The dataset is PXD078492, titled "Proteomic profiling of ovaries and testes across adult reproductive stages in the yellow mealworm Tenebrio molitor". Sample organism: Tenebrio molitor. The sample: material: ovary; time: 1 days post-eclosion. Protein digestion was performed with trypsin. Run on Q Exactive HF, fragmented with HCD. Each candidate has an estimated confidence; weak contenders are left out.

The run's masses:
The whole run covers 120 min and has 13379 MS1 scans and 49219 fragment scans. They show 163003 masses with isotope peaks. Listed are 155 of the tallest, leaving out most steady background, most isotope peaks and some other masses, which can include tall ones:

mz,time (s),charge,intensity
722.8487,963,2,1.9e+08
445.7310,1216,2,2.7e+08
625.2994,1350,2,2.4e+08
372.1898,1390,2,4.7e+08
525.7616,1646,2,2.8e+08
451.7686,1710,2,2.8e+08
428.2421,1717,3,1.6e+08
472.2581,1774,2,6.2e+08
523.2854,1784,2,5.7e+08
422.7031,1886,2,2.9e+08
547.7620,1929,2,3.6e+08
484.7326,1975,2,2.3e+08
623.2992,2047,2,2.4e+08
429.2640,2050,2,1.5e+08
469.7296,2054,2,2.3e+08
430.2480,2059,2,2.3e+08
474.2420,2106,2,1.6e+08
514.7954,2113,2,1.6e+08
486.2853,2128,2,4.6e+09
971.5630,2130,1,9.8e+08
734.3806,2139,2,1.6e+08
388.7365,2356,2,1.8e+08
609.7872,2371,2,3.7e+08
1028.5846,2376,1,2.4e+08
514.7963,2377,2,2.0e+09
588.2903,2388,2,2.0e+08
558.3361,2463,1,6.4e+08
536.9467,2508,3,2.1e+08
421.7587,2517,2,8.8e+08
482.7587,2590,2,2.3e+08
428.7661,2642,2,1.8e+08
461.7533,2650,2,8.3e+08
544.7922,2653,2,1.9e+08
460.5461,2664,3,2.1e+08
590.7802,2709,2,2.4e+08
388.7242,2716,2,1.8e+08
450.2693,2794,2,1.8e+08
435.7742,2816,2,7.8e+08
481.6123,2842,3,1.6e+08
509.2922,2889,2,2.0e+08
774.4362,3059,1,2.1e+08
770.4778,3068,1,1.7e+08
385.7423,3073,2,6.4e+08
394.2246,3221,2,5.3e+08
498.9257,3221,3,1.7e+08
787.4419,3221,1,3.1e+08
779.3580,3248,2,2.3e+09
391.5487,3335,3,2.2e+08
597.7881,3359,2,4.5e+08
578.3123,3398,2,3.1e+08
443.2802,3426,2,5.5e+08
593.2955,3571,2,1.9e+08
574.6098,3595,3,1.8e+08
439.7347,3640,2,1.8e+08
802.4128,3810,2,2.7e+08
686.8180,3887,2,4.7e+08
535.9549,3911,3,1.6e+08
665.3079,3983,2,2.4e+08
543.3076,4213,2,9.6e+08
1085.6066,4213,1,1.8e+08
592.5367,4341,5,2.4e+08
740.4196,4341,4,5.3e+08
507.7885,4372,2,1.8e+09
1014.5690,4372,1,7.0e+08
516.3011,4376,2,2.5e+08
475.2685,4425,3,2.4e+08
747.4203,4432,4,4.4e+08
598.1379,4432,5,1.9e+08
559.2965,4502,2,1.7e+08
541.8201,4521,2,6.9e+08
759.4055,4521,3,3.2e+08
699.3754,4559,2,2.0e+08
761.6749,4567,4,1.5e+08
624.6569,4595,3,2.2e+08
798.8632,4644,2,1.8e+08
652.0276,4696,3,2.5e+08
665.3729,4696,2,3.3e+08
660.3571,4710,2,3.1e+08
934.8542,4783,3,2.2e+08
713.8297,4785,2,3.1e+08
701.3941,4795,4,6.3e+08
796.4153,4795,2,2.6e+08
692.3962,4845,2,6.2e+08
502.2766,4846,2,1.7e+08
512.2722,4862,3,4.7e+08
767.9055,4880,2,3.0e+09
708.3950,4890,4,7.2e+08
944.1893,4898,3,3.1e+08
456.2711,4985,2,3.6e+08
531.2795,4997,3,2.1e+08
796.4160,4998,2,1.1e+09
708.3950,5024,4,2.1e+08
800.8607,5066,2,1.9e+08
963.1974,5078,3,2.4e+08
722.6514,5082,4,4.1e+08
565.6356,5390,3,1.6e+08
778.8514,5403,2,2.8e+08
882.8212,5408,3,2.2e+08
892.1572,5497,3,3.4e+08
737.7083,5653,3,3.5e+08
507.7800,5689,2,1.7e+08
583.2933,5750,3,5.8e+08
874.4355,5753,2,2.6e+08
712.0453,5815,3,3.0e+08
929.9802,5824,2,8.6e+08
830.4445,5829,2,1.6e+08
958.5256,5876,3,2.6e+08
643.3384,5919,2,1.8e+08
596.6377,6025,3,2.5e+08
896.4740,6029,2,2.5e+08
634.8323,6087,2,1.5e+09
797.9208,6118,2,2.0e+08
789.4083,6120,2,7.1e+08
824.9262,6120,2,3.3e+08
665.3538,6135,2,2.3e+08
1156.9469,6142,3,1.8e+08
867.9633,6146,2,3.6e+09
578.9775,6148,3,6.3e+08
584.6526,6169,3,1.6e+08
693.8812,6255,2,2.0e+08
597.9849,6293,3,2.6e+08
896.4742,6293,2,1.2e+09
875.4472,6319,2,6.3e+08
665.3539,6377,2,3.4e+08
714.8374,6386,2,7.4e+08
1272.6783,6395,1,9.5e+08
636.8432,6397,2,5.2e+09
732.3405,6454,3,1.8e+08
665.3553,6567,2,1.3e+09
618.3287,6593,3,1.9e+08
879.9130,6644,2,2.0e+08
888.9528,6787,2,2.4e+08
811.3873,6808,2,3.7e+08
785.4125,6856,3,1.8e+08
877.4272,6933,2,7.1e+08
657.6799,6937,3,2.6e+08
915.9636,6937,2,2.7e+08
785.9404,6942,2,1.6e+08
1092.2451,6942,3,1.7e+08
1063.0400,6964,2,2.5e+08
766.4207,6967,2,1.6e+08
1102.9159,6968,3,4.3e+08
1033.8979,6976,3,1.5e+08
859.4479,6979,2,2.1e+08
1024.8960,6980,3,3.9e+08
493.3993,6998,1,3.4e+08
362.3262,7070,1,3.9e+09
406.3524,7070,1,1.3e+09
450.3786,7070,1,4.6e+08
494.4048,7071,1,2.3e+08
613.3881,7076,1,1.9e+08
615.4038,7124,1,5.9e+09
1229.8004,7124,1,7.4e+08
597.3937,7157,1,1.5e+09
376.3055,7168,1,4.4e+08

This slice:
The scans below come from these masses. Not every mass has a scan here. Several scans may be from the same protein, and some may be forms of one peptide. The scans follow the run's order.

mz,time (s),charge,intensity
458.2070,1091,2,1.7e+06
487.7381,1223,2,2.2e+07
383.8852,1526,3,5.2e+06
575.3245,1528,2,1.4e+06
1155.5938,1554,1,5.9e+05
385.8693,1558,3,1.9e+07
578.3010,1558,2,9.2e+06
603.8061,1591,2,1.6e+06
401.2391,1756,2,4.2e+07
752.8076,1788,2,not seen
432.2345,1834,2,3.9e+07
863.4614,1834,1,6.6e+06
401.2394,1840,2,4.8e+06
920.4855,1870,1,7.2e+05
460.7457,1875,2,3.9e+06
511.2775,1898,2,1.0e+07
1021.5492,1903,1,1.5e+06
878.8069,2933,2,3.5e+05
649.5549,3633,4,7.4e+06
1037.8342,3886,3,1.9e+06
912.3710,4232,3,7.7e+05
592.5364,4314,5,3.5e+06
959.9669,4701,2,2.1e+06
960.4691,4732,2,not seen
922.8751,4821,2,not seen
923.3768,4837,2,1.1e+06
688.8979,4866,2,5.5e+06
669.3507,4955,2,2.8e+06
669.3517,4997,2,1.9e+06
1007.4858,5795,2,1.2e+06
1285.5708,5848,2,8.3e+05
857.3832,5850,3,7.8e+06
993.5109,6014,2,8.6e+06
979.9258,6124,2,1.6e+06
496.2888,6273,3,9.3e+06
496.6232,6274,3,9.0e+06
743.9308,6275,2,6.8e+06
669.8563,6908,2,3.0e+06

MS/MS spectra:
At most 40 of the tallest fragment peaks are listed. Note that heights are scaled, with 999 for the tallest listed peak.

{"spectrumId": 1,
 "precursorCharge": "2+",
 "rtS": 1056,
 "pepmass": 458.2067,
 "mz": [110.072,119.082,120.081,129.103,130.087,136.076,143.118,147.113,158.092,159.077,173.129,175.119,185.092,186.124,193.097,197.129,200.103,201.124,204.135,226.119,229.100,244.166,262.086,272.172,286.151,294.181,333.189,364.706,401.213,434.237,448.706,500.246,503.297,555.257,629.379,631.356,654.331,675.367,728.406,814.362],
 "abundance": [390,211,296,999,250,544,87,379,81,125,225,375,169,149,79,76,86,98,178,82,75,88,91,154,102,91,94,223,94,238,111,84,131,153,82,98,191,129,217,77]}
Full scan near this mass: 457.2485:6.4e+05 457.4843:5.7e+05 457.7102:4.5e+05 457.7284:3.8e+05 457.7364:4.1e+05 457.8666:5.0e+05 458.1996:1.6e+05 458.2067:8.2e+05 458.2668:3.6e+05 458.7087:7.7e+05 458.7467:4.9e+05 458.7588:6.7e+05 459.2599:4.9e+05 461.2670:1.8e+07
Fragment matches: 147.113 = y1; 294.181 = y2; 555.257 = y4; 654.331 = y5; 814.362 = y6; 262.086 = b2; 129.103 = y1-H2O; 130.087 = y1-NH3; 120.081 = immonium F
Interpretation: TC(+57.02)VC(+57.02)TFK 0.99
Source protein: Uncharacterized protein (GEV33_011595, A0A8J6HB69)

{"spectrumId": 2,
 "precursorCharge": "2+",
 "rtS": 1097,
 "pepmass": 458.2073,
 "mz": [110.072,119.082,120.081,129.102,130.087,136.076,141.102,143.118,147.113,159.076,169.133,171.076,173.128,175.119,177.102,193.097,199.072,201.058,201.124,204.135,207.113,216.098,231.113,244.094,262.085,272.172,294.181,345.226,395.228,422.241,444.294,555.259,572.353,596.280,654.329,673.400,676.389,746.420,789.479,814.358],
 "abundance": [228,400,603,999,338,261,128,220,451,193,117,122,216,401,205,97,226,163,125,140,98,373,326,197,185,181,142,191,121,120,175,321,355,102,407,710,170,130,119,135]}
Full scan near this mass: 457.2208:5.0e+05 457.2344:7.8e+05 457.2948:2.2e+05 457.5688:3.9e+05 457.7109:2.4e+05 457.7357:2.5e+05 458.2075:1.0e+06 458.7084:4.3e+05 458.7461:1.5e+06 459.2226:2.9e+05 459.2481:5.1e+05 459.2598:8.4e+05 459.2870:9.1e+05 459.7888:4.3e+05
The same precursor as scan 1. Shared peaks include that scan's b2, y1, y2, y4, y5 and y6.
Fragment matches: 147.113 = y1; 294.181 = y2; 395.228 = y3; 555.259 = y4; 654.329 = y5; 814.358 = y6; 262.085 = b2; 129.102 = y1-H2O; 130.087 = y1-NH3; 120.081 = immonium F
Interpretation: TC(+57.02)VC(+57.02)TFK 0.99
Source protein: Uncharacterized protein (GEV33_011595, A0A8J6HB69)

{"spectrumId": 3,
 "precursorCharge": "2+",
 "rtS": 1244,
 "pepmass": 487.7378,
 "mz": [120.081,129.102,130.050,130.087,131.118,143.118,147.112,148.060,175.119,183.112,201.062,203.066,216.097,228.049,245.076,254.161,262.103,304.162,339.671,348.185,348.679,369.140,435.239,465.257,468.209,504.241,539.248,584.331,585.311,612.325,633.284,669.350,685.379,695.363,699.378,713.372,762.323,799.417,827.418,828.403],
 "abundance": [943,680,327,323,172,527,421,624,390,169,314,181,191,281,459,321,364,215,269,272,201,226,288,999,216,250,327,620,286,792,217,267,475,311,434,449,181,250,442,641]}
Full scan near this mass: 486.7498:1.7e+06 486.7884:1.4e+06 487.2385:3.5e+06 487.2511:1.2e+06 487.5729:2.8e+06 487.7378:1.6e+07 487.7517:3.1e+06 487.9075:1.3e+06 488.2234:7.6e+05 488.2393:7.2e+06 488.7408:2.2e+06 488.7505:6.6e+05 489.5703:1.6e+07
Fragment matches: 148.060 = y1; 262.103 = y2; 254.161 = b2; 465.257 = b4; 612.325 = b5; 713.372 = b6; 827.418 = b7; 130.050 = y1-H2O; 245.076 = y2-NH3; 695.363 = b6-H2O; 348.185 = b6-H2O++; 348.679 = b6-NH3++; 584.331 = a5; 685.379 = a6; 799.417 = a7; 216.097 = int TN; 120.081 = immonium F
Interpretation: RPPNFTNE 0.99
Source protein: Probable enoyl-CoA hydratase, mitochondrial (GEV33_011823, A0A8J6HAW5)

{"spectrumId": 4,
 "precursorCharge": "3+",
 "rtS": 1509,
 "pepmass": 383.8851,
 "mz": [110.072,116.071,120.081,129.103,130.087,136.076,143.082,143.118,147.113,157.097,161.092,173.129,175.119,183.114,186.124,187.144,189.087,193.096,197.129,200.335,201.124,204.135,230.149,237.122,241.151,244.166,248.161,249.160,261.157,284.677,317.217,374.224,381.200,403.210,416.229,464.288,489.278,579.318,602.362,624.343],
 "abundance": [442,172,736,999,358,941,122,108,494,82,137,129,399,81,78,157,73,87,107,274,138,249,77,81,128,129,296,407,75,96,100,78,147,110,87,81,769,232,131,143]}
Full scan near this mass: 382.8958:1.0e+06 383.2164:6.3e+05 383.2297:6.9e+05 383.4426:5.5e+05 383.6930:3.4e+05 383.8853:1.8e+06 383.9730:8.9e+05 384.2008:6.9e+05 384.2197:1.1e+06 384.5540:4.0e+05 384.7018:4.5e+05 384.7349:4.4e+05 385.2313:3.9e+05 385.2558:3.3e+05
Fragment matches: 147.113 = y1; 248.161 = y2; 381.200 = y7++; 416.229 = b7++; 129.103 = y1-H2O; 130.087 = y1-NH3; 230.149 = y2-H2O; 116.071 = y2-NH3++; 186.124 = b3-H2O++; 110.072 = immonium H; 120.081 = immonium F
Interpretation: KLFHGTFATK 0.99
Source protein: Probable enoyl-CoA hydratase, mitochondrial (GEV33_011823, A0A8J6HAW5)

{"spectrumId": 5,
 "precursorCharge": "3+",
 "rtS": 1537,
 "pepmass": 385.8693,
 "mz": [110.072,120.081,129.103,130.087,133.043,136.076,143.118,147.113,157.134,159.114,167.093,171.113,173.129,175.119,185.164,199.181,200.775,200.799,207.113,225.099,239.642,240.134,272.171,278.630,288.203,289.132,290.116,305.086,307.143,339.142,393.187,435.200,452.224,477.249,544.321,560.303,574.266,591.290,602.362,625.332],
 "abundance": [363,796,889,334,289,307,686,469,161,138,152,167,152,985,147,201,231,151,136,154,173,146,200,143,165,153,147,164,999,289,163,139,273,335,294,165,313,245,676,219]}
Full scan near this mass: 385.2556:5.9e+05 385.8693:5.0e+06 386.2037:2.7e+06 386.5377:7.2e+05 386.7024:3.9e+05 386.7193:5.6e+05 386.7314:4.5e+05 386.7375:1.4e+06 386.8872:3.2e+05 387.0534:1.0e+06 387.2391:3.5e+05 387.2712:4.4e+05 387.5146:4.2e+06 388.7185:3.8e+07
Fragment matches: 147.113 = y1; 307.143 = y2; 477.249 = y4; 591.290 = y5; 339.142 = b3; 452.224 = b4; 129.103 = y1-H2O; 130.087 = y1-NH3; 289.132 = y2-H2O; 290.116 = y2-NH3; 574.266 = y5-NH3; 435.200 = b4-NH3; 110.072 = immonium H; 133.043 = immonium C(cam)
Interpretation: NSHLINGLC(+57.02)K 0.99
Source protein: Probable enoyl-CoA hydratase, mitochondrial (GEV33_011823, A0A8J6HAW5)

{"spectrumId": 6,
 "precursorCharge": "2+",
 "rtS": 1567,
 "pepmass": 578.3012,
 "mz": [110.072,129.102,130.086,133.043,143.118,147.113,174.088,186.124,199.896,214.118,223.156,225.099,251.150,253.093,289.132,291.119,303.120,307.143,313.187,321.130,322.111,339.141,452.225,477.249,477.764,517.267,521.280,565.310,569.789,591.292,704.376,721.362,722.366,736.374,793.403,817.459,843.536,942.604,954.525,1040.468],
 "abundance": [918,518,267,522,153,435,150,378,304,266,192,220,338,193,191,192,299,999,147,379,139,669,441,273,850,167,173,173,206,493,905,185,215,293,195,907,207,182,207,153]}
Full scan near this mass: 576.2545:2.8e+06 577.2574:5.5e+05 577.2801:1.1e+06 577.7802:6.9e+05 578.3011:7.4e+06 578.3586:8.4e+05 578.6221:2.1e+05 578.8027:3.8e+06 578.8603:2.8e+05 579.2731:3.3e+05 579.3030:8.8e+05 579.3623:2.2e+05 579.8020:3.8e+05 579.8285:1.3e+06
Same neutral mass as scan 5, in a different charge state. Shared peaks include that scan's b3, b4, y1, y2, y4 and y5.
Fragment matches: 147.113 = y1; 307.143 = y2; 477.249 = y4; 591.292 = y5; 704.376 = y6; 817.459 = y7; 954.525 = y8; 477.764 = y8++; 521.280 = y9++; 339.141 = b3; 452.225 = b4; 565.310 = b5; 736.374 = b7; 129.102 = y1-H2O; 130.086 = y1-NH3; 289.132 = y2-H2O; 321.130 = b3-H2O; 322.111 = b3-NH3; 174.088 = a2; 569.789 = prec-NH3++; 223.156 = int HL-CO; 225.099 = int SH; 251.150 = int HL; 110.072 = immonium H; 133.043 = immonium C(cam)
Interpretation: NSHLINGLC(+57.02)K 0.99
Source protein: Probable enoyl-CoA hydratase, mitochondrial (GEV33_011823, A0A8J6HAW5)

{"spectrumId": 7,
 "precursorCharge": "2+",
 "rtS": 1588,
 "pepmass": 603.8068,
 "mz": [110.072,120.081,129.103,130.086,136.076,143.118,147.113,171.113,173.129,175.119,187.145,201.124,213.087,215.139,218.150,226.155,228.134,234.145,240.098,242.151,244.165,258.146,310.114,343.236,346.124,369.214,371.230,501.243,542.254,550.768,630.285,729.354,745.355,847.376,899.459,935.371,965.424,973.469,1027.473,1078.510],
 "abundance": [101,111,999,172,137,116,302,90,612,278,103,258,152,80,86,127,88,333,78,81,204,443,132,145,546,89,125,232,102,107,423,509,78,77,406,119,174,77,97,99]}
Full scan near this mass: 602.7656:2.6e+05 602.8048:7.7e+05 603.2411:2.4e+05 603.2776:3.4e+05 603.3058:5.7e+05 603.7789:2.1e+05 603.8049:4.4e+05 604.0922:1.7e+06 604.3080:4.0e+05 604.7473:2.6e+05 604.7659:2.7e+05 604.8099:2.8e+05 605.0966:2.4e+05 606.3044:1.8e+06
Fragment matches: 147.113 = y1; 234.145 = y2; 965.424 = y8; 1078.510 = y9; 371.230 = b3; 745.355 = b6; 973.469 = b8; 129.103 = y1-H2O; 130.086 = y1-NH3; 343.236 = a3
Interpretation: KIEC(+57.02)VDIDSK 0.99
Source protein: Uncharacterized protein (GEV33_011595, A0A8J6HB69)

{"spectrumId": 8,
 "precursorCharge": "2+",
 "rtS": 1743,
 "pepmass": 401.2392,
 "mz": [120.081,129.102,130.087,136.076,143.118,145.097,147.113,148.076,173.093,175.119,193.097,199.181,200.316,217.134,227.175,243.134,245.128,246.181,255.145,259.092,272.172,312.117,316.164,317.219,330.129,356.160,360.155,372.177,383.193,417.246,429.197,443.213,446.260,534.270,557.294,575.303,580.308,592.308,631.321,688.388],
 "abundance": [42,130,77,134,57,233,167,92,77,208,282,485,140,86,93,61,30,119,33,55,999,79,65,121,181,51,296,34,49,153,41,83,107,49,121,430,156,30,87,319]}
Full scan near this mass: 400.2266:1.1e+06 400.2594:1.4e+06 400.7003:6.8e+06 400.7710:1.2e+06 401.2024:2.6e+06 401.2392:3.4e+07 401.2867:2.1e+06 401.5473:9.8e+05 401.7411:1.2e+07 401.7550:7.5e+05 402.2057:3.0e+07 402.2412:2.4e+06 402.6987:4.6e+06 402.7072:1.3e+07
Fragment matches: 147.113 = y1; 246.181 = y2; 317.219 = y3; 446.260 = y4; 575.303 = y5; 688.388 = y6; 227.175 = b2; 129.102 = y1-H2O; 130.087 = y1-NH3; 557.294 = y5-H2O; 199.181 = a2; 312.117 = int EEA-H2O; 330.129 = int EEA; 372.177 = int LEE; 429.197 = int EEAV; 443.213 = int LEEA
Interpretation: LLEEAVK 0.95
Source protein: Probable enoyl-CoA hydratase, mitochondrial (GEV33_011823, A0A8J6HAW5)

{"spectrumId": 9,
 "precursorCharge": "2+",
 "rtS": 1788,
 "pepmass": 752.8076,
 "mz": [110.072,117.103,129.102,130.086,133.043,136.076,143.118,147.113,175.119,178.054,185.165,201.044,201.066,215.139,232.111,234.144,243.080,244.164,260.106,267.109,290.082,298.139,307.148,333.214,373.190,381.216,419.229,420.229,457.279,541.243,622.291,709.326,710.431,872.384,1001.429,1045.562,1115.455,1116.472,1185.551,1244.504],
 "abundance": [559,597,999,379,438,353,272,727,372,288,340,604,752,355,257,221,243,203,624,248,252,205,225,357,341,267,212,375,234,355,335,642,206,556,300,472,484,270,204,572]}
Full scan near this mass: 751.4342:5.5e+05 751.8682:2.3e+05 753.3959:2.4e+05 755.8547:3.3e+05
Fragment matches: 147.113 = y1; 333.214 = y3; 622.291 = y5; 709.326 = y6; 872.384 = y7; 1001.429 = y8; 1115.455 = y9; 1244.504 = y10; 260.106 = b2; 129.102 = y1-H2O; 130.086 = y1-NH3; 232.111 = a2; 133.043 = immonium C(cam); 136.076 = immonium Y
Interpretation: VC(+57.02)ENEYSC(+57.02)ESVK selected as M+1 0.99
Source protein: Uncharacterized protein (GEV33_011595, A0A8J6HB69)

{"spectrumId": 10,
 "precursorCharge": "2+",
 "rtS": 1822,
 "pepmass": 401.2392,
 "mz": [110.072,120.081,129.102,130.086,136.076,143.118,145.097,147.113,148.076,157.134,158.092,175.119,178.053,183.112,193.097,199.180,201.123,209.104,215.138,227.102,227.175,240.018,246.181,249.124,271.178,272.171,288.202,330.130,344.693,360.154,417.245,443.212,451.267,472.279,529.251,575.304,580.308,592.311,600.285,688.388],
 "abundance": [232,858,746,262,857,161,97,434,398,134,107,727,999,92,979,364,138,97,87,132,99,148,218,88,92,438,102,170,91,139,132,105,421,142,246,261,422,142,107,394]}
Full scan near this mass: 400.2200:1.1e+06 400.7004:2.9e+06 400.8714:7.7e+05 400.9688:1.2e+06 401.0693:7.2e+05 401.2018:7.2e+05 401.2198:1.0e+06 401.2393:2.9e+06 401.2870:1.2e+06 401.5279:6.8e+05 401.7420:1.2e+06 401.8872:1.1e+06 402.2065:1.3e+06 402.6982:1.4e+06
Same precursor as scan 8. Shared peaks include that scan's b2, y1, y2, y5 and y6.
Fragment matches: 147.113 = y1; 246.181 = y2; 575.304 = y5; 688.388 = y6; 344.693 = y6++; 227.175 = b2; 129.102 = y1-H2O; 130.086 = y1-NH3; 199.180 = a2
Interpretation: LLEEAVK 0.65
Source protein: Probable enoyl-CoA hydratase, mitochondrial (GEV33_011823, A0A8J6HAW5), if the peptide is right

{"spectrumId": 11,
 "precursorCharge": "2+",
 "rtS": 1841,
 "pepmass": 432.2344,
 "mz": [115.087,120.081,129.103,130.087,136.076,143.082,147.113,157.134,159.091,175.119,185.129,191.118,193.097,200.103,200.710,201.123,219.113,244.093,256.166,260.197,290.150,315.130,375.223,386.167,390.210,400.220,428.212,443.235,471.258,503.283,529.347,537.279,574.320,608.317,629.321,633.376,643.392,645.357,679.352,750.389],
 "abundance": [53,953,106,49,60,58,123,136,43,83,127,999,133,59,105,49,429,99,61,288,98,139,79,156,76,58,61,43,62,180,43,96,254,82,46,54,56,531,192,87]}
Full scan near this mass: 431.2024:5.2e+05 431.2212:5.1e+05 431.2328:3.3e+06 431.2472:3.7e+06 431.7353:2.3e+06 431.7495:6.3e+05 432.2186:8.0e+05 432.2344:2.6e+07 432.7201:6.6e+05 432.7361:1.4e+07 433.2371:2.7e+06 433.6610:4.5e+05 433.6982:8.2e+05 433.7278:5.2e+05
Fragment matches: 147.113 = y1; 260.197 = y2; 375.223 = y3; 503.283 = y5; 574.320 = y6; 645.357 = y7; 219.113 = b2; 290.150 = b3; 129.103 = y1-H2O; 130.087 = y1-NH3; 191.118 = a2; 115.087 = int AA-CO; 143.082 = int AA; 200.103 = int AAG; 244.093 = int GAD; 315.130 = int AGAD; 120.081 = immonium F
Interpretation: AFAAGADIK 0.99
Source protein: Probable enoyl-CoA hydratase, mitochondrial (GEV33_011823, A0A8J6HAW5)

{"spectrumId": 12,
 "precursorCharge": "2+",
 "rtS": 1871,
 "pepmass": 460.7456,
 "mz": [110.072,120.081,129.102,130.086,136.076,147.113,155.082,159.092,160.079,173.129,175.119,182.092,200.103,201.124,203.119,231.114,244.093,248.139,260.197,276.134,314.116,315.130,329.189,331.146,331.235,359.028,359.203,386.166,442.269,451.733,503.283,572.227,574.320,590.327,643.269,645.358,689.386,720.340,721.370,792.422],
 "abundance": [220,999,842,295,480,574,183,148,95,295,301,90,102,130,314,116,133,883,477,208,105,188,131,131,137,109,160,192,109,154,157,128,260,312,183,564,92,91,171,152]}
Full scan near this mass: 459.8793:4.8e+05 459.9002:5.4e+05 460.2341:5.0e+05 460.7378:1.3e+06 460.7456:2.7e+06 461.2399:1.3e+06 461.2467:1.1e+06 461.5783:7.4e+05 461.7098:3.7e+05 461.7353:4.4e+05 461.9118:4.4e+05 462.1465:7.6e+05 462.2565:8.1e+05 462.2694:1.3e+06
Against scan 11, the neutral mass is about 57.02 Da heavier. The peaks in common include scan 11's y1, y2, y5, y6 and y7. Shifted by that mass: that scan's b2 to 276.134.
Fragment matches: 147.113 = y1; 260.197 = y2; 503.283 = y5; 574.320 = y6; 645.358 = y7; 792.422 = y8; 276.134 = b2; 129.102 = y1-H2O; 130.086 = y1-NH3; 248.139 = a2; 200.103 = int AAG; 244.093 = int GAD; 315.130 = int AGAD; 120.081 = immonium F
Interpretation: (+57.02)-AFAAGADIK 0.85
Source protein: Probable enoyl-CoA hydratase, mitochondrial (GEV33_011823, A0A8J6HAW5)

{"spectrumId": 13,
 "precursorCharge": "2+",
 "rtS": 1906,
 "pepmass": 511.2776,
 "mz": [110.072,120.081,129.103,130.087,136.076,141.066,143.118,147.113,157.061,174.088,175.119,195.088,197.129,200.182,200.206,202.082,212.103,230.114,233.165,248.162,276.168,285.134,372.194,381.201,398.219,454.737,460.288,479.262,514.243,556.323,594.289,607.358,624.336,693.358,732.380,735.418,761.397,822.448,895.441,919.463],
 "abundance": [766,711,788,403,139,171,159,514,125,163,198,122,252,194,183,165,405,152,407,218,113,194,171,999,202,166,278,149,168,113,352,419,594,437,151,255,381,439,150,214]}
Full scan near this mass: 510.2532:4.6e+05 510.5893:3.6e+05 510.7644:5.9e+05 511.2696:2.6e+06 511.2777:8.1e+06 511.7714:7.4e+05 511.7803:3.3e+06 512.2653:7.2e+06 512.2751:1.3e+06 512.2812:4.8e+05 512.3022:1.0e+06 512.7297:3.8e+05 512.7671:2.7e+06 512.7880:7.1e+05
Compared with scan 4, this peptide measures about 128.09 Da lighter. The peaks in common include scan 4's y1, y2 and y7++.
Fragment matches: 147.113 = y1; 248.162 = y2; 624.336 = y6; 761.397 = y7; 381.201 = y7++; 454.737 = y8++; 398.219 = b3; 129.103 = y1-H2O; 130.087 = y1-NH3; 372.194 = y7-H2O++; 233.165 = a2; 195.088 = int HG; 285.134 = int FH; 110.072 = immonium H; 120.081 = immonium F
Interpretation: LFHGTFATK 0.99
Source protein: Probable enoyl-CoA hydratase, mitochondrial (GEV33_011823, A0A8J6HAW5)

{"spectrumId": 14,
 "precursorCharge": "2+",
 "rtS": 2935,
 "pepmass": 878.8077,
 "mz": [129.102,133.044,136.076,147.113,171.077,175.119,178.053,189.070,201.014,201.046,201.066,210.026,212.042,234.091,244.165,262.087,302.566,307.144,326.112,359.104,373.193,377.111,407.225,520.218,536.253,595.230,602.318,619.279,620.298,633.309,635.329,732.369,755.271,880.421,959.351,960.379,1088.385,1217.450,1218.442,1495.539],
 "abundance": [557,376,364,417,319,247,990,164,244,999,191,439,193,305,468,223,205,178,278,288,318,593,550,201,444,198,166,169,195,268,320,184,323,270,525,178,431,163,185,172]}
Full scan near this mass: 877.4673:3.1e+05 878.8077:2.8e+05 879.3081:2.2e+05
Fragment matches: 147.113 = y1; 307.144 = y2; 595.230 = y4; 755.271 = y5; 959.351 = y7; 1088.385 = y8; 1217.450 = y9; 1495.539 = y11; 262.087 = b2; 377.111 = b3; 129.102 = y1-H2O; 359.104 = b3-H2O; 133.044 = a1; 234.091 = a2; 136.076 = immonium Y
Interpretation: C(+57.02)TDYEEGFC(+57.02)C(+57.02)QC(+57.02)K 0.99
Source protein: Uncharacterized protein (GEV33_011595, A0A8J6HB69)

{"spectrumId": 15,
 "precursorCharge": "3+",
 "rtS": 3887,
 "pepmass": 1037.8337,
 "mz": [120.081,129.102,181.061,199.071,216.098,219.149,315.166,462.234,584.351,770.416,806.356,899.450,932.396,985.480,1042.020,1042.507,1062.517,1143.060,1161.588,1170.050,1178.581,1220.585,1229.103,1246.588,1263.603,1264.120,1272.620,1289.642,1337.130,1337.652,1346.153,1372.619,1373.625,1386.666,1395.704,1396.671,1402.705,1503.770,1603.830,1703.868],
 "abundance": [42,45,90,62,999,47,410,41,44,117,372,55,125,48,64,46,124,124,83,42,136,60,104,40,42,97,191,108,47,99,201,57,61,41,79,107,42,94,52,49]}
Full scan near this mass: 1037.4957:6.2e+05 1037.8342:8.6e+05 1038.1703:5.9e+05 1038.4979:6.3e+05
Fragment matches: none made
Interpretation: no confident match

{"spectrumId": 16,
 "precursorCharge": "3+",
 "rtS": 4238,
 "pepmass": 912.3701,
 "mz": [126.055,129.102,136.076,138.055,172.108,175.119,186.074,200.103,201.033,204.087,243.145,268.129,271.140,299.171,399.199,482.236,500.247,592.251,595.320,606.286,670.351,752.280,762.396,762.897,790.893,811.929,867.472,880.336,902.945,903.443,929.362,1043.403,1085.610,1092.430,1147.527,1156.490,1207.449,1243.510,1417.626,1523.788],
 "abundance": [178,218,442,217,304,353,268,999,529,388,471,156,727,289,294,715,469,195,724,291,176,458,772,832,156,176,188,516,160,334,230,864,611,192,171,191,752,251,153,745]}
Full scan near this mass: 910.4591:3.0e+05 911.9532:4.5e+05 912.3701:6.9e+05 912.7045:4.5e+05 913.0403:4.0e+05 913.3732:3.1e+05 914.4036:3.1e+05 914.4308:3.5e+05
Fragment matches: 175.119 = y1; 592.251 = y4; 752.280 = y5; 880.336 = y6; 1043.403 = y7; 1156.490 = y8; 1243.510 = y9; 929.362 = b8; 1092.430 = b9; 1207.449 = b10; 136.076 = immonium Y
Interpretation: C(+57.02)GLHATC(+57.02)EYDPSTSLYQC(+57.02)QC(+57.02)ER 0.90
Source protein: Uncharacterized protein (GEV33_011595, A0A8J6HB69)

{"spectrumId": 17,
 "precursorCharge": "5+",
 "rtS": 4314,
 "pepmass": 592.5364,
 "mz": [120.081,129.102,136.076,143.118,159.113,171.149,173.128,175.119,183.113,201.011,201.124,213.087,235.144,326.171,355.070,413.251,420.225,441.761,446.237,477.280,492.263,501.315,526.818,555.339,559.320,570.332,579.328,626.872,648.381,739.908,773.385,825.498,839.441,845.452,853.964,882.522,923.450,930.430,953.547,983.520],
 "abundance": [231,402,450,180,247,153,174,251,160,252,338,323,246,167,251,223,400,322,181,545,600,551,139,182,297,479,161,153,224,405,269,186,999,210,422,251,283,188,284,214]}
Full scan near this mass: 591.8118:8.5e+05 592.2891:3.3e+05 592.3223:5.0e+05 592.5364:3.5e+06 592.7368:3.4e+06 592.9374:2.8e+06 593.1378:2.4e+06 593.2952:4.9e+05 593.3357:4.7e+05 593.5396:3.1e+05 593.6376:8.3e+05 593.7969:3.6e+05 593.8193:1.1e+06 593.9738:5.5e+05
Fragment matches: none made
Interpretation: no confident match

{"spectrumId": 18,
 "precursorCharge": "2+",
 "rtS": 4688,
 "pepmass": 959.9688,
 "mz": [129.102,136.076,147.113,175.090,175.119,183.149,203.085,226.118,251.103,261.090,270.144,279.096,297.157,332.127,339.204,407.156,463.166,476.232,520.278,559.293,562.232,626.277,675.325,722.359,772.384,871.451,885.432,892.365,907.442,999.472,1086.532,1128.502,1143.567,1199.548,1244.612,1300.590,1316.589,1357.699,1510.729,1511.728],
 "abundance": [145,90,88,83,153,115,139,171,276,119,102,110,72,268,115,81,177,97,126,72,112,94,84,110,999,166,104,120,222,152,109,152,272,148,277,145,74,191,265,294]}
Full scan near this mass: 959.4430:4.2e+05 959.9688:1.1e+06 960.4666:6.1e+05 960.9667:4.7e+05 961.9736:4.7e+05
Fragment matches: 147.113 = y1; 476.232 = y4; 772.384 = y7; 871.451 = y8; 1086.532 = y10; 1143.567 = y11; 1357.699 = y13; 203.085 = b2; 332.127 = b3; 463.166 = b4; 562.232 = b5; 675.325 = b6; 1244.612 = b12; 129.102 = y1-H2O; 175.090 = a2; 261.090 = int ME; 297.157 = int PAQ; 626.277 = int PAQEAE
Interpretation: AMEMVLTGSQVPAQEAEK 0.99
Source protein: Probable enoyl-CoA hydratase, mitochondrial (GEV33_011823, A0A8J6HAW5)

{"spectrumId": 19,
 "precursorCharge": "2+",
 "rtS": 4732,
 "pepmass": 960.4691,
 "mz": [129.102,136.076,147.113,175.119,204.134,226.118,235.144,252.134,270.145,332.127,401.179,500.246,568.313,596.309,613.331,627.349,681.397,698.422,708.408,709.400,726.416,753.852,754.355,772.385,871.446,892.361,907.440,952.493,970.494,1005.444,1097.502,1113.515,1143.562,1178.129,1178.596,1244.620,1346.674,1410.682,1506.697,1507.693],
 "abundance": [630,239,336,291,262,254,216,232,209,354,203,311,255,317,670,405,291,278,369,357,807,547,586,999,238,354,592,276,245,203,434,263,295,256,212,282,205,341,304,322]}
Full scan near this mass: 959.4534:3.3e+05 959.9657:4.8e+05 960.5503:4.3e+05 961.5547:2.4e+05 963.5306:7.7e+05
Fragment matches: 147.113 = y1; 772.385 = y7; 871.446 = y8; 1143.562 = y11; 332.127 = b3; 129.102 = y1-H2O
Interpretation: AMEMVLTGSQVPAQEAEK selected as M+1 0.90
Source protein: Probable enoyl-CoA hydratase, mitochondrial (GEV33_011823, A0A8J6HAW5)

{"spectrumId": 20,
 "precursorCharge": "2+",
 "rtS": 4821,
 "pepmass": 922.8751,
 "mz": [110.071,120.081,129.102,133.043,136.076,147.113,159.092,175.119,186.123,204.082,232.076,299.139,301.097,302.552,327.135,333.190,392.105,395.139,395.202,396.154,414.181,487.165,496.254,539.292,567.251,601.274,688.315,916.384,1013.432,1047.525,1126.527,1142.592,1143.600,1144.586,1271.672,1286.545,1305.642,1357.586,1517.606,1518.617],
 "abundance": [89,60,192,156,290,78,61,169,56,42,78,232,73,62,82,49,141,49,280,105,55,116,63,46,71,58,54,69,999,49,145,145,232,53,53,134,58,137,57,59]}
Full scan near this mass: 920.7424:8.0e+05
Fragment matches: 175.119 = y1; 395.202 = y3; 567.251 = y5; 916.384 = y8; 1013.432 = y9; 1126.527 = y10; 1286.545 = y11; 1357.586 = y12; 1517.606 = y13; 327.135 = b2; 487.165 = b3; 299.139 = a2; 204.082 = int C(+57.02)A-CO; 232.076 = int C(+57.02)A; 392.105 = int C(+57.02)AC(+57.02); 395.139 = int YC(+57.02)A; 133.043 = immonium C(cam); 136.076 = immonium Y; 1518.617 = y13 iso1
Interpretation: YYC(+57.02)AC(+57.02)LPGYEGDGYR selected as M+1 0.99
Source protein: Uncharacterized protein (GEV33_011595, A0A8J6HB69)

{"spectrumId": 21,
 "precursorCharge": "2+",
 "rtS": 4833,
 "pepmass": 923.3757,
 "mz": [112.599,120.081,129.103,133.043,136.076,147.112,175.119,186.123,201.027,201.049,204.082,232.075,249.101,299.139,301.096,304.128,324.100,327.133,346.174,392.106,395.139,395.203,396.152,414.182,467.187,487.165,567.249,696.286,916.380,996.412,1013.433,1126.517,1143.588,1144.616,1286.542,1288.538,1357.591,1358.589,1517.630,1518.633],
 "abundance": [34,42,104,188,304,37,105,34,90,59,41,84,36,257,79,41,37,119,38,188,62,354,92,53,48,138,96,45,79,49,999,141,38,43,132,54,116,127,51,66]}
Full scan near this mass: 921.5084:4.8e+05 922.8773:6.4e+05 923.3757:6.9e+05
Fragment matches: 175.119 = y1; 395.203 = y3; 567.249 = y5; 696.286 = y6; 916.380 = y8; 1013.433 = y9; 1126.517 = y10; 1286.542 = y11; 1357.591 = y12; 1517.630 = y13; 327.133 = b2; 487.165 = b3; 996.412 = y9-NH3; 299.139 = a2; 204.082 = int C(+57.02)A-CO; 232.075 = int C(+57.02)A; 324.100 = int YC(+57.02); 392.106 = int C(+57.02)AC(+57.02); 395.139 = int YC(+57.02)A; 133.043 = immonium C(cam); 136.076 = immonium Y; 1358.589 = y12 iso1; 1518.633 = y13 iso1
Interpretation: YYC(+57.02)AC(+57.02)LPGYEGDGYR selected as M+2 0.99
Source protein: Uncharacterized protein (GEV33_011595, A0A8J6HB69)

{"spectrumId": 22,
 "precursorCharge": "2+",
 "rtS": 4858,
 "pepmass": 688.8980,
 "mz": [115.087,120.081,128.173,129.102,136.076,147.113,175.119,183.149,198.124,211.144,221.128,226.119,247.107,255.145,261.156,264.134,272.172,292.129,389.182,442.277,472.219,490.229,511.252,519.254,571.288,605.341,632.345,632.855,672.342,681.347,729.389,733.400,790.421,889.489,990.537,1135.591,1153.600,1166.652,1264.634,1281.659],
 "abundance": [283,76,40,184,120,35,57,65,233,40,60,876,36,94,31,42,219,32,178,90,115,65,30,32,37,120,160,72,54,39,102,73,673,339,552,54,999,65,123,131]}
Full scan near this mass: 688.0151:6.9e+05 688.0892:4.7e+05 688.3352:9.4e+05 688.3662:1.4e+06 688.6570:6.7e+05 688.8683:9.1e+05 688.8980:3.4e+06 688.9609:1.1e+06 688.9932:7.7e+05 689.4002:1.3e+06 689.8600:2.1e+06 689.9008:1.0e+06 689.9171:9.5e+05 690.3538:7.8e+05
Fragment matches: 147.113 = y1; 261.156 = y2; 519.254 = y6; 729.389 = y8; 1166.652 = y12; 211.144 = b2; 129.102 = y1-H2O; 183.149 = a2
Interpretation: LPPLQVPLGGSGNK 0.90
Source protein: Uncharacterized protein (GEV33_011595, A0A8J6HB69)

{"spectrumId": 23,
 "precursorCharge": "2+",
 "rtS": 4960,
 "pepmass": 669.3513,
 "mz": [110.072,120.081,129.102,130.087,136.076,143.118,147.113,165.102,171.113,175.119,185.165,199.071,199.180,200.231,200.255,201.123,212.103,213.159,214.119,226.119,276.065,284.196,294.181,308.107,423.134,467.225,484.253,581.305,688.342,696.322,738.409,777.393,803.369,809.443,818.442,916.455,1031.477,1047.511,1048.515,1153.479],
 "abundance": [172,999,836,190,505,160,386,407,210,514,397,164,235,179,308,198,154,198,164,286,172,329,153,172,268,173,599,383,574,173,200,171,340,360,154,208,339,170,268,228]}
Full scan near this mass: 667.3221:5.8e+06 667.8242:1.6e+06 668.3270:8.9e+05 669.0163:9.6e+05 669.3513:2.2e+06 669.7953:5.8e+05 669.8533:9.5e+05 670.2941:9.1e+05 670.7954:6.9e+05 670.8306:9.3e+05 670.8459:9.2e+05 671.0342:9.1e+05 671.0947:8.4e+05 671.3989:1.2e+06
Fragment matches: 147.113 = y1; 738.409 = y6; 809.443 = y7; 129.102 = y1-H2O; 130.087 = y1-NH3; 199.071 = b2-H2O; 120.081 = immonium F
Interpretation: ESVNVAFETTLK 0.90
Source protein: Probable enoyl-CoA hydratase, mitochondrial (GEV33_011823, A0A8J6HAW5)
Likely co-fragmented peptide: FC(+57.02)DLDGFPPDR (2+), giving 175.119 = y1; 308.107 = b2; 423.134 = b3; 484.253 = y4; 688.342 = y6; 803.369 = y7; 916.455 = y8; 1031.477 = y9

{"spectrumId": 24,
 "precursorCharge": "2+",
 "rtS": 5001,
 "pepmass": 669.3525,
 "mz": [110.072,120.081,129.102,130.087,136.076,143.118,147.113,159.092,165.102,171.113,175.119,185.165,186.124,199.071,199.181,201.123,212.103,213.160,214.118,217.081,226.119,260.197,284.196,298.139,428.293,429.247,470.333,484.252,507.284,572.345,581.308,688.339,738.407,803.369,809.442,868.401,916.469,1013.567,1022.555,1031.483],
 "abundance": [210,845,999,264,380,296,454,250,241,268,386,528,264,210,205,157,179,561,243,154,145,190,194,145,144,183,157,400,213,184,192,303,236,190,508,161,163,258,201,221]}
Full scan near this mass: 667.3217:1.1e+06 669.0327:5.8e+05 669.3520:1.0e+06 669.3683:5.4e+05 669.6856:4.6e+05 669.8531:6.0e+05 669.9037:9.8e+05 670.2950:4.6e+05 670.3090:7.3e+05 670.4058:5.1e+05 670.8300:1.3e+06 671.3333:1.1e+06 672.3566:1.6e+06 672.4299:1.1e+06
The same precursor as scan 23. Shared peaks include scan 23's y1, y6 and y7.
Fragment matches: 147.113 = y1; 260.197 = y2; 738.407 = y6; 809.442 = y7; 1022.555 = y9; 217.081 = b2; 129.102 = y1-H2O; 130.087 = y1-NH3; 199.071 = b2-H2O; 298.139 = b3-H2O; 120.081 = immonium F
Interpretation: ESVNVAFETTLK 0.99
Source protein: Probable enoyl-CoA hydratase, mitochondrial (GEV33_011823, A0A8J6HAW5)
Likely co-fragmented peptide: FC(+57.02)DLDGFPPDR (2+), giving 175.119 = y1; 484.252 = y4; 688.339 = y6; 803.369 = y7; 1031.483 = y9

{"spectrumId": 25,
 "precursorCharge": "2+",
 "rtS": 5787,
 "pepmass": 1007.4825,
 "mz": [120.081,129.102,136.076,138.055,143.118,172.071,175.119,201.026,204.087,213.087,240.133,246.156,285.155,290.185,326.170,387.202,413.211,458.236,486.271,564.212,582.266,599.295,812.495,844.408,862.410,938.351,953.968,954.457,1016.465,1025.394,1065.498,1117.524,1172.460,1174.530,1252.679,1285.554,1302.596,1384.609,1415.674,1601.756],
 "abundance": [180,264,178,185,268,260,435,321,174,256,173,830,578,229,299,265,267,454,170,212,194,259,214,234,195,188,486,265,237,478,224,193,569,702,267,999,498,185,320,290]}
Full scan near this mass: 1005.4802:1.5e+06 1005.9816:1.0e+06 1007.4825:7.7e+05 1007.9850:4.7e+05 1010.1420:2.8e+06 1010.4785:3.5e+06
Fragment matches: 175.119 = y1; 246.156 = y2; 458.236 = y4; 844.408 = y8; 1016.465 = y10; 1174.530 = y12; 1302.596 = y13; 1415.674 = y14; 1601.756 = y15; 172.071 = b2; 285.155 = b3; 413.211 = b4; 599.295 = b5; 1285.554 = y13-NH3; 582.266 = b5-NH3; 213.087 = int PD; 326.170 = int LPD
Interpretation: NGIQWIQGTGDESGLPDAR 0.99
Source protein: Uncharacterized protein (GEV33_011595, A0A8J6HB69)

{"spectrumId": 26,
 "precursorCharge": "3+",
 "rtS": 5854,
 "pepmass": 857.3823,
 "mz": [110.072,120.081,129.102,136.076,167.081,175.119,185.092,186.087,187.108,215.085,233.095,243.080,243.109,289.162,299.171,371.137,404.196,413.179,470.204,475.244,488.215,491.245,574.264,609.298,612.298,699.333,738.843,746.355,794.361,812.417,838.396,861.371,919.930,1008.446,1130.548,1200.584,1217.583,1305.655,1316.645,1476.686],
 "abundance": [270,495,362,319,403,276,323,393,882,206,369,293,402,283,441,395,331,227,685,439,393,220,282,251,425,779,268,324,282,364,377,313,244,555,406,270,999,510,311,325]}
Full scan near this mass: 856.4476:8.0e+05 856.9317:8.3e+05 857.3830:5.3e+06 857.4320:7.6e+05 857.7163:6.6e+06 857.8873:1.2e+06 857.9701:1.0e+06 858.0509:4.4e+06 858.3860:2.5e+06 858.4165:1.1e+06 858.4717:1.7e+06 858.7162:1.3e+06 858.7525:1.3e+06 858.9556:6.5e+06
Fragment matches: 175.119 = y1; 289.162 = y2; 475.244 = y3; 612.298 = y4; 699.333 = y5; 812.417 = y6; 1130.548 = y9; 1217.583 = y10; 609.298 = y10++; 1316.645 = y11; 1476.686 = y12; 738.843 = y12++; 838.396 = y14++; 919.930 = y15++; 794.361 = y13-NH3++; 243.080 = b2-H2O; 371.137 = b3-H2O; 233.095 = a2; 187.108 = int VS; 243.109 = int QN; 110.072 = immonium H; 120.081 = immonium F; 136.076 = immonium Y
Interpretation: EMQNQTYAQC(+57.02)VSGNFLSHWNR 0.99
Source protein: Probable enoyl-CoA hydratase, mitochondrial (GEV33_011823, A0A8J6HAW5)

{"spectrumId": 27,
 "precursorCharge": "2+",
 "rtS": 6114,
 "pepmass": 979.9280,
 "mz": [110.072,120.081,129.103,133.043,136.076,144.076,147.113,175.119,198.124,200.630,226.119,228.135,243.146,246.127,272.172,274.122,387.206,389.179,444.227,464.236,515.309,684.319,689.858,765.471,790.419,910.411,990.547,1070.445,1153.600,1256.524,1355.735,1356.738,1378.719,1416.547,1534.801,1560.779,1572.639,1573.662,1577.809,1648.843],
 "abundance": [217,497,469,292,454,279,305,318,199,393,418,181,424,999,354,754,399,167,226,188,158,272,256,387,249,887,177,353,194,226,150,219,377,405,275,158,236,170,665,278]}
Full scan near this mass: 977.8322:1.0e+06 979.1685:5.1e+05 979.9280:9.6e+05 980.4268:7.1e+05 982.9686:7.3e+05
Fragment matches: 147.113 = y1; 464.236 = y4; 684.319 = y6; 910.411 = y8; 1070.445 = y9; 1256.524 = y10; 1416.547 = y11; 1572.639 = y13; 274.122 = b2; 387.206 = b3; 444.227 = b4; 129.103 = y1-H2O; 133.043 = a1; 246.127 = a2; 136.076 = immonium Y
Interpretation: C(+57.02)LLGVC(+57.02)WC(+57.02)PEGYTSEK 0.99
Source protein: Uncharacterized protein (GEV33_011595, A0A8J6HB69)

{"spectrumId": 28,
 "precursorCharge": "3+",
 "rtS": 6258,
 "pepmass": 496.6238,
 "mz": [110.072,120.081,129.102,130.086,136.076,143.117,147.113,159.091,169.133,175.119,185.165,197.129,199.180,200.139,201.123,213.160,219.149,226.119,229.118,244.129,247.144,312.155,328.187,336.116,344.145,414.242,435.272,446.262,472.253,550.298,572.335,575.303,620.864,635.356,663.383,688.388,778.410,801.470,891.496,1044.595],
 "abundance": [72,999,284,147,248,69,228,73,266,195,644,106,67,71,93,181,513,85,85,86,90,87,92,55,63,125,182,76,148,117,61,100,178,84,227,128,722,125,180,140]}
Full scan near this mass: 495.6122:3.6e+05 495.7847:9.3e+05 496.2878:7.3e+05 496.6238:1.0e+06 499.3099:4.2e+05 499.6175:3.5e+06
Fragment matches: 147.113 = y1; 446.262 = y4; 575.303 = y5; 688.388 = y6; 801.470 = y7; 1044.595 = y9; 572.335 = y10++; 620.864 = y11++; 414.242 = y11+++; 247.144 = b2; 129.102 = y1-H2O; 130.086 = y1-NH3; 219.149 = a2; 312.155 = int PVD; 120.081 = immonium F
Interpretation: VFPVDKLLEEAVK selected as M+1 0.98
Source protein: Probable enoyl-CoA hydratase, mitochondrial (GEV33_011823, A0A8J6HAW5)

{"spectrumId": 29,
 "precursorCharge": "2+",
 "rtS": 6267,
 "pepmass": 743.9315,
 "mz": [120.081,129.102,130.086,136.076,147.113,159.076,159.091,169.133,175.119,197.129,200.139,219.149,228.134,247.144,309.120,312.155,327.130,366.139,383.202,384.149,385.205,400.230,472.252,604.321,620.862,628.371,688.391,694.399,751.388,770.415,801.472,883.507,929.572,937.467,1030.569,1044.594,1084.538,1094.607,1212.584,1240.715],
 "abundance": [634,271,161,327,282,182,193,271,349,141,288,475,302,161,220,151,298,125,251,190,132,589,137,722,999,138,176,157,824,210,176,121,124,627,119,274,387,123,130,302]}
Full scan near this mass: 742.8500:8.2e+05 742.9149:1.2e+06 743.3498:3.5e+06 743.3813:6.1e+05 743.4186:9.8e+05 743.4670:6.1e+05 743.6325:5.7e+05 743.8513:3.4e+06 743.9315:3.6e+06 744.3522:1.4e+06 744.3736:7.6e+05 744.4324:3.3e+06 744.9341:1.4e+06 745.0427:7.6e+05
Fragment matches: 147.113 = y1; 688.391 = y6; 801.472 = y7; 929.572 = y8; 1044.594 = y9; 1240.715 = y11; 620.862 = y11++; 694.399 = y12++; 247.144 = b2; 129.102 = y1-H2O; 130.086 = y1-NH3; 219.149 = a2; 312.155 = int PVD; 120.081 = immonium F
Interpretation: VFPVDKLLEEAVK 0.99
Source protein: Probable enoyl-CoA hydratase, mitochondrial (GEV33_011823, A0A8J6HAW5)

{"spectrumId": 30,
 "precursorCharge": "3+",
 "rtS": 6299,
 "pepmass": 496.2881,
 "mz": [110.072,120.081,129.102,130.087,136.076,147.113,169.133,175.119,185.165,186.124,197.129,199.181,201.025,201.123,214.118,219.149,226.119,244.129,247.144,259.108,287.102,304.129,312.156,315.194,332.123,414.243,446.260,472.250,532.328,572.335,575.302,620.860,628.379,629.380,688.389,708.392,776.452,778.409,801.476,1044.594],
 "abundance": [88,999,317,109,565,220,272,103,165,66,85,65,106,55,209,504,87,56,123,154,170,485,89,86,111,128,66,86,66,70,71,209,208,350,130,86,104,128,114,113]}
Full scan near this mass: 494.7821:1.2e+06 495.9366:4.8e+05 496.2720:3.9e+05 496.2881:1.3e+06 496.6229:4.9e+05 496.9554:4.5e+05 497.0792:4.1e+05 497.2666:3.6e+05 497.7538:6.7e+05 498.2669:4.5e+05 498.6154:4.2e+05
Same neutral mass as scan 29, at another charge. Shared peaks include that scan's b2, y1, y6, y7, y9 and y11++.
Fragment matches: 147.113 = y1; 446.260 = y4; 575.302 = y5; 688.389 = y6; 801.476 = y7; 1044.594 = y9; 572.335 = y10++; 620.860 = y11++; 414.243 = y11+++; 247.144 = b2; 129.102 = y1-H2O; 130.087 = y1-NH3; 219.149 = a2; 312.156 = int PVD; 120.081 = immonium F
Interpretation: VFPVDKLLEEAVK 0.99
Source protein: Probable enoyl-CoA hydratase, mitochondrial (GEV33_011823, A0A8J6HAW5)

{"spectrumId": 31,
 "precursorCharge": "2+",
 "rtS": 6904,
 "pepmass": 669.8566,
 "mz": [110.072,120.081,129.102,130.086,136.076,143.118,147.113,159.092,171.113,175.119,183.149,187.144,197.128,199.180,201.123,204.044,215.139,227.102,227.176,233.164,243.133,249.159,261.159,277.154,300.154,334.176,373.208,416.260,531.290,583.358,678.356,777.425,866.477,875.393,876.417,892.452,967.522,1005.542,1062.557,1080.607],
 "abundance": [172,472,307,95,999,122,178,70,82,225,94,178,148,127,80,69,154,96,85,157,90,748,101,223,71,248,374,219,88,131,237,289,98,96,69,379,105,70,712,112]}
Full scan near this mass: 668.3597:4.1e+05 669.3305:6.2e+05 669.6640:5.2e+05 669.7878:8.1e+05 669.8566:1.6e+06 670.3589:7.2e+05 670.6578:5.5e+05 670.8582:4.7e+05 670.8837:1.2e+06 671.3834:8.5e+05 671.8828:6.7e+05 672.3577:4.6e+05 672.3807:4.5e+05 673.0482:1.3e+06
Fragment matches: 175.119 = y1; 416.260 = y3; 531.290 = y4; 678.356 = y5; 777.425 = y6; 892.452 = y7; 1005.542 = y8; 1062.557 = y9; 277.154 = b2; 334.176 = b3; 249.159 = a2; 143.118 = int LG-CO; 171.113 = int LG; 120.081 = immonium F; 136.076 = immonium Y
Interpretation: YLGLDVFDQLR 0.99
Source protein: Uncharacterized protein (GEV33_011595, A0A8J6HB69)

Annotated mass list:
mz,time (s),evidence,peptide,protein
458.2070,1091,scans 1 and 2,TC(+57.02)VC(+57.02)TFK,Uncharacterized protein (A0A8J6HB69)
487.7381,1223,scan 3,RPPNFTNE,"Probable enoyl-CoA hydratase, mitochondrial (A0A8J6HAW5)"
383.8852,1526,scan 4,KLFHGTFATK,"Probable enoyl-CoA hydratase, mitochondrial (A0A8J6HAW5)"
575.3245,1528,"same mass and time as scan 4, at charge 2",KLFHGTFATK,"Probable enoyl-CoA hydratase, mitochondrial (A0A8J6HAW5)"
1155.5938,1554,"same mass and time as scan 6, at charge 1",NSHLINGLC(+57.02)K,"Probable enoyl-CoA hydratase, mitochondrial (A0A8J6HAW5)"
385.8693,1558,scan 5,NSHLINGLC(+57.02)K,"Probable enoyl-CoA hydratase, mitochondrial (A0A8J6HAW5)"
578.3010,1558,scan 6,NSHLINGLC(+57.02)K,"Probable enoyl-CoA hydratase, mitochondrial (A0A8J6HAW5)"
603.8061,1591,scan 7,KIEC(+57.02)VDIDSK,Uncharacterized protein (A0A8J6HB69)
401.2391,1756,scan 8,LLEEAVK,"Probable enoyl-CoA hydratase, mitochondrial (A0A8J6HAW5)"
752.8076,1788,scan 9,VC(+57.02)ENEYSC(+57.02)ESVK selected as M+1,Uncharacterized protein (A0A8J6HB69)
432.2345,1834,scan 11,AFAAGADIK,"Probable enoyl-CoA hydratase, mitochondrial (A0A8J6HAW5)"
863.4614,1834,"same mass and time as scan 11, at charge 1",AFAAGADIK,"Probable enoyl-CoA hydratase, mitochondrial (A0A8J6HAW5)"
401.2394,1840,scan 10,LLEEAVK (uncertain),"Probable enoyl-CoA hydratase, mitochondrial (A0A8J6HAW5), if the peptide is right"
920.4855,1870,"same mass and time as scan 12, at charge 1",(+57.02)-AFAAGADIK,"Probable enoyl-CoA hydratase, mitochondrial (A0A8J6HAW5)"
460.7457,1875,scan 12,(+57.02)-AFAAGADIK,"Probable enoyl-CoA hydratase, mitochondrial (A0A8J6HAW5)"
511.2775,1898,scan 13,LFHGTFATK,"Probable enoyl-CoA hydratase, mitochondrial (A0A8J6HAW5)"
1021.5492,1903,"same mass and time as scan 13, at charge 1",LFHGTFATK,"Probable enoyl-CoA hydratase, mitochondrial (A0A8J6HAW5)"
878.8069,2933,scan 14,C(+57.02)TDYEEGFC(+57.02)C(+57.02)QC(+57.02)K,Uncharacterized protein (A0A8J6HB69)
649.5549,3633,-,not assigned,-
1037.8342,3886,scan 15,not assigned,-
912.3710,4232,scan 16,C(+57.02)GLHATC(+57.02)EYDPSTSLYQC(+57.02)QC(+57.02)ER,Uncharacterized protein (A0A8J6HB69)
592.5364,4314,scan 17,not assigned,-
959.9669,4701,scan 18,AMEMVLTGSQVPAQEAEK,"Probable enoyl-CoA hydratase, mitochondrial (A0A8J6HAW5)"
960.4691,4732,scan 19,AMEMVLTGSQVPAQEAEK selected as M+1,"Probable enoyl-CoA hydratase, mitochondrial (A0A8J6HAW5)"
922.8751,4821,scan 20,YYC(+57.02)AC(+57.02)LPGYEGDGYR selected as M+1,Uncharacterized protein (A0A8J6HB69)
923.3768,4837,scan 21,YYC(+57.02)AC(+57.02)LPGYEGDGYR selected as M+2,Uncharacterized protein (A0A8J6HB69)
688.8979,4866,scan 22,LPPLQVPLGGSGNK,Uncharacterized protein (A0A8J6HB69)
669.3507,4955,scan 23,ESVNVAFETTLK,"Probable enoyl-CoA hydratase, mitochondrial (A0A8J6HAW5)"
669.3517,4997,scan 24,ESVNVAFETTLK,"Probable enoyl-CoA hydratase, mitochondrial (A0A8J6HAW5)"
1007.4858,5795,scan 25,NGIQWIQGTGDESGLPDAR,Uncharacterized protein (A0A8J6HB69)
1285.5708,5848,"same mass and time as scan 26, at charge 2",EMQNQTYAQC(+57.02)VSGNFLSHWNR,"Probable enoyl-CoA hydratase, mitochondrial (A0A8J6HAW5)"
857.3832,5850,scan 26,EMQNQTYAQC(+57.02)VSGNFLSHWNR,"Probable enoyl-CoA hydratase, mitochondrial (A0A8J6HAW5)"
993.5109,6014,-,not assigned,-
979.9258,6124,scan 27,C(+57.02)LLGVC(+57.02)WC(+57.02)PEGYTSEK,Uncharacterized protein (A0A8J6HB69)
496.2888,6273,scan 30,VFPVDKLLEEAVK,"Probable enoyl-CoA hydratase, mitochondrial (A0A8J6HAW5)"
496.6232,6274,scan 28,VFPVDKLLEEAVK selected as M+1,"Probable enoyl-CoA hydratase, mitochondrial (A0A8J6HAW5)"
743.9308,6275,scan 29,VFPVDKLLEEAVK,"Probable enoyl-CoA hydratase, mitochondrial (A0A8J6HAW5)"
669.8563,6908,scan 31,YLGLDVFDQLR,Uncharacterized protein (A0A8J6HB69)

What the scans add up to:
- Scans 1, 2, 7, 9, 14, 16, 20, 21, 22, 25, 27 and 31: 10 peptides of Uncharacterized protein (GEV33_011595, A0A8J6HB69). These scans cover residues 1252-1270, 1349-1361, 1477-1487, 1680-1691, 1749-1763, 1784-1799, 2002-2023, 2270-2279, 2322-2335 and 2375-2381 of its 2392 residues.
- Scans 3, 4, 5, 6, 8, 11, 12, 13, 18, 19, 23, 24, 26, 28, 29 and 30: 10 peptides of Probable enoyl-CoA hydratase, mitochondrial (GEV33_011823, A0A8J6HAW5). These scans cover residues 417-446, 512-529, 536-548, 556-577, 585-594 and 607-614 of its 614 residues. Scan 10 may belong here too.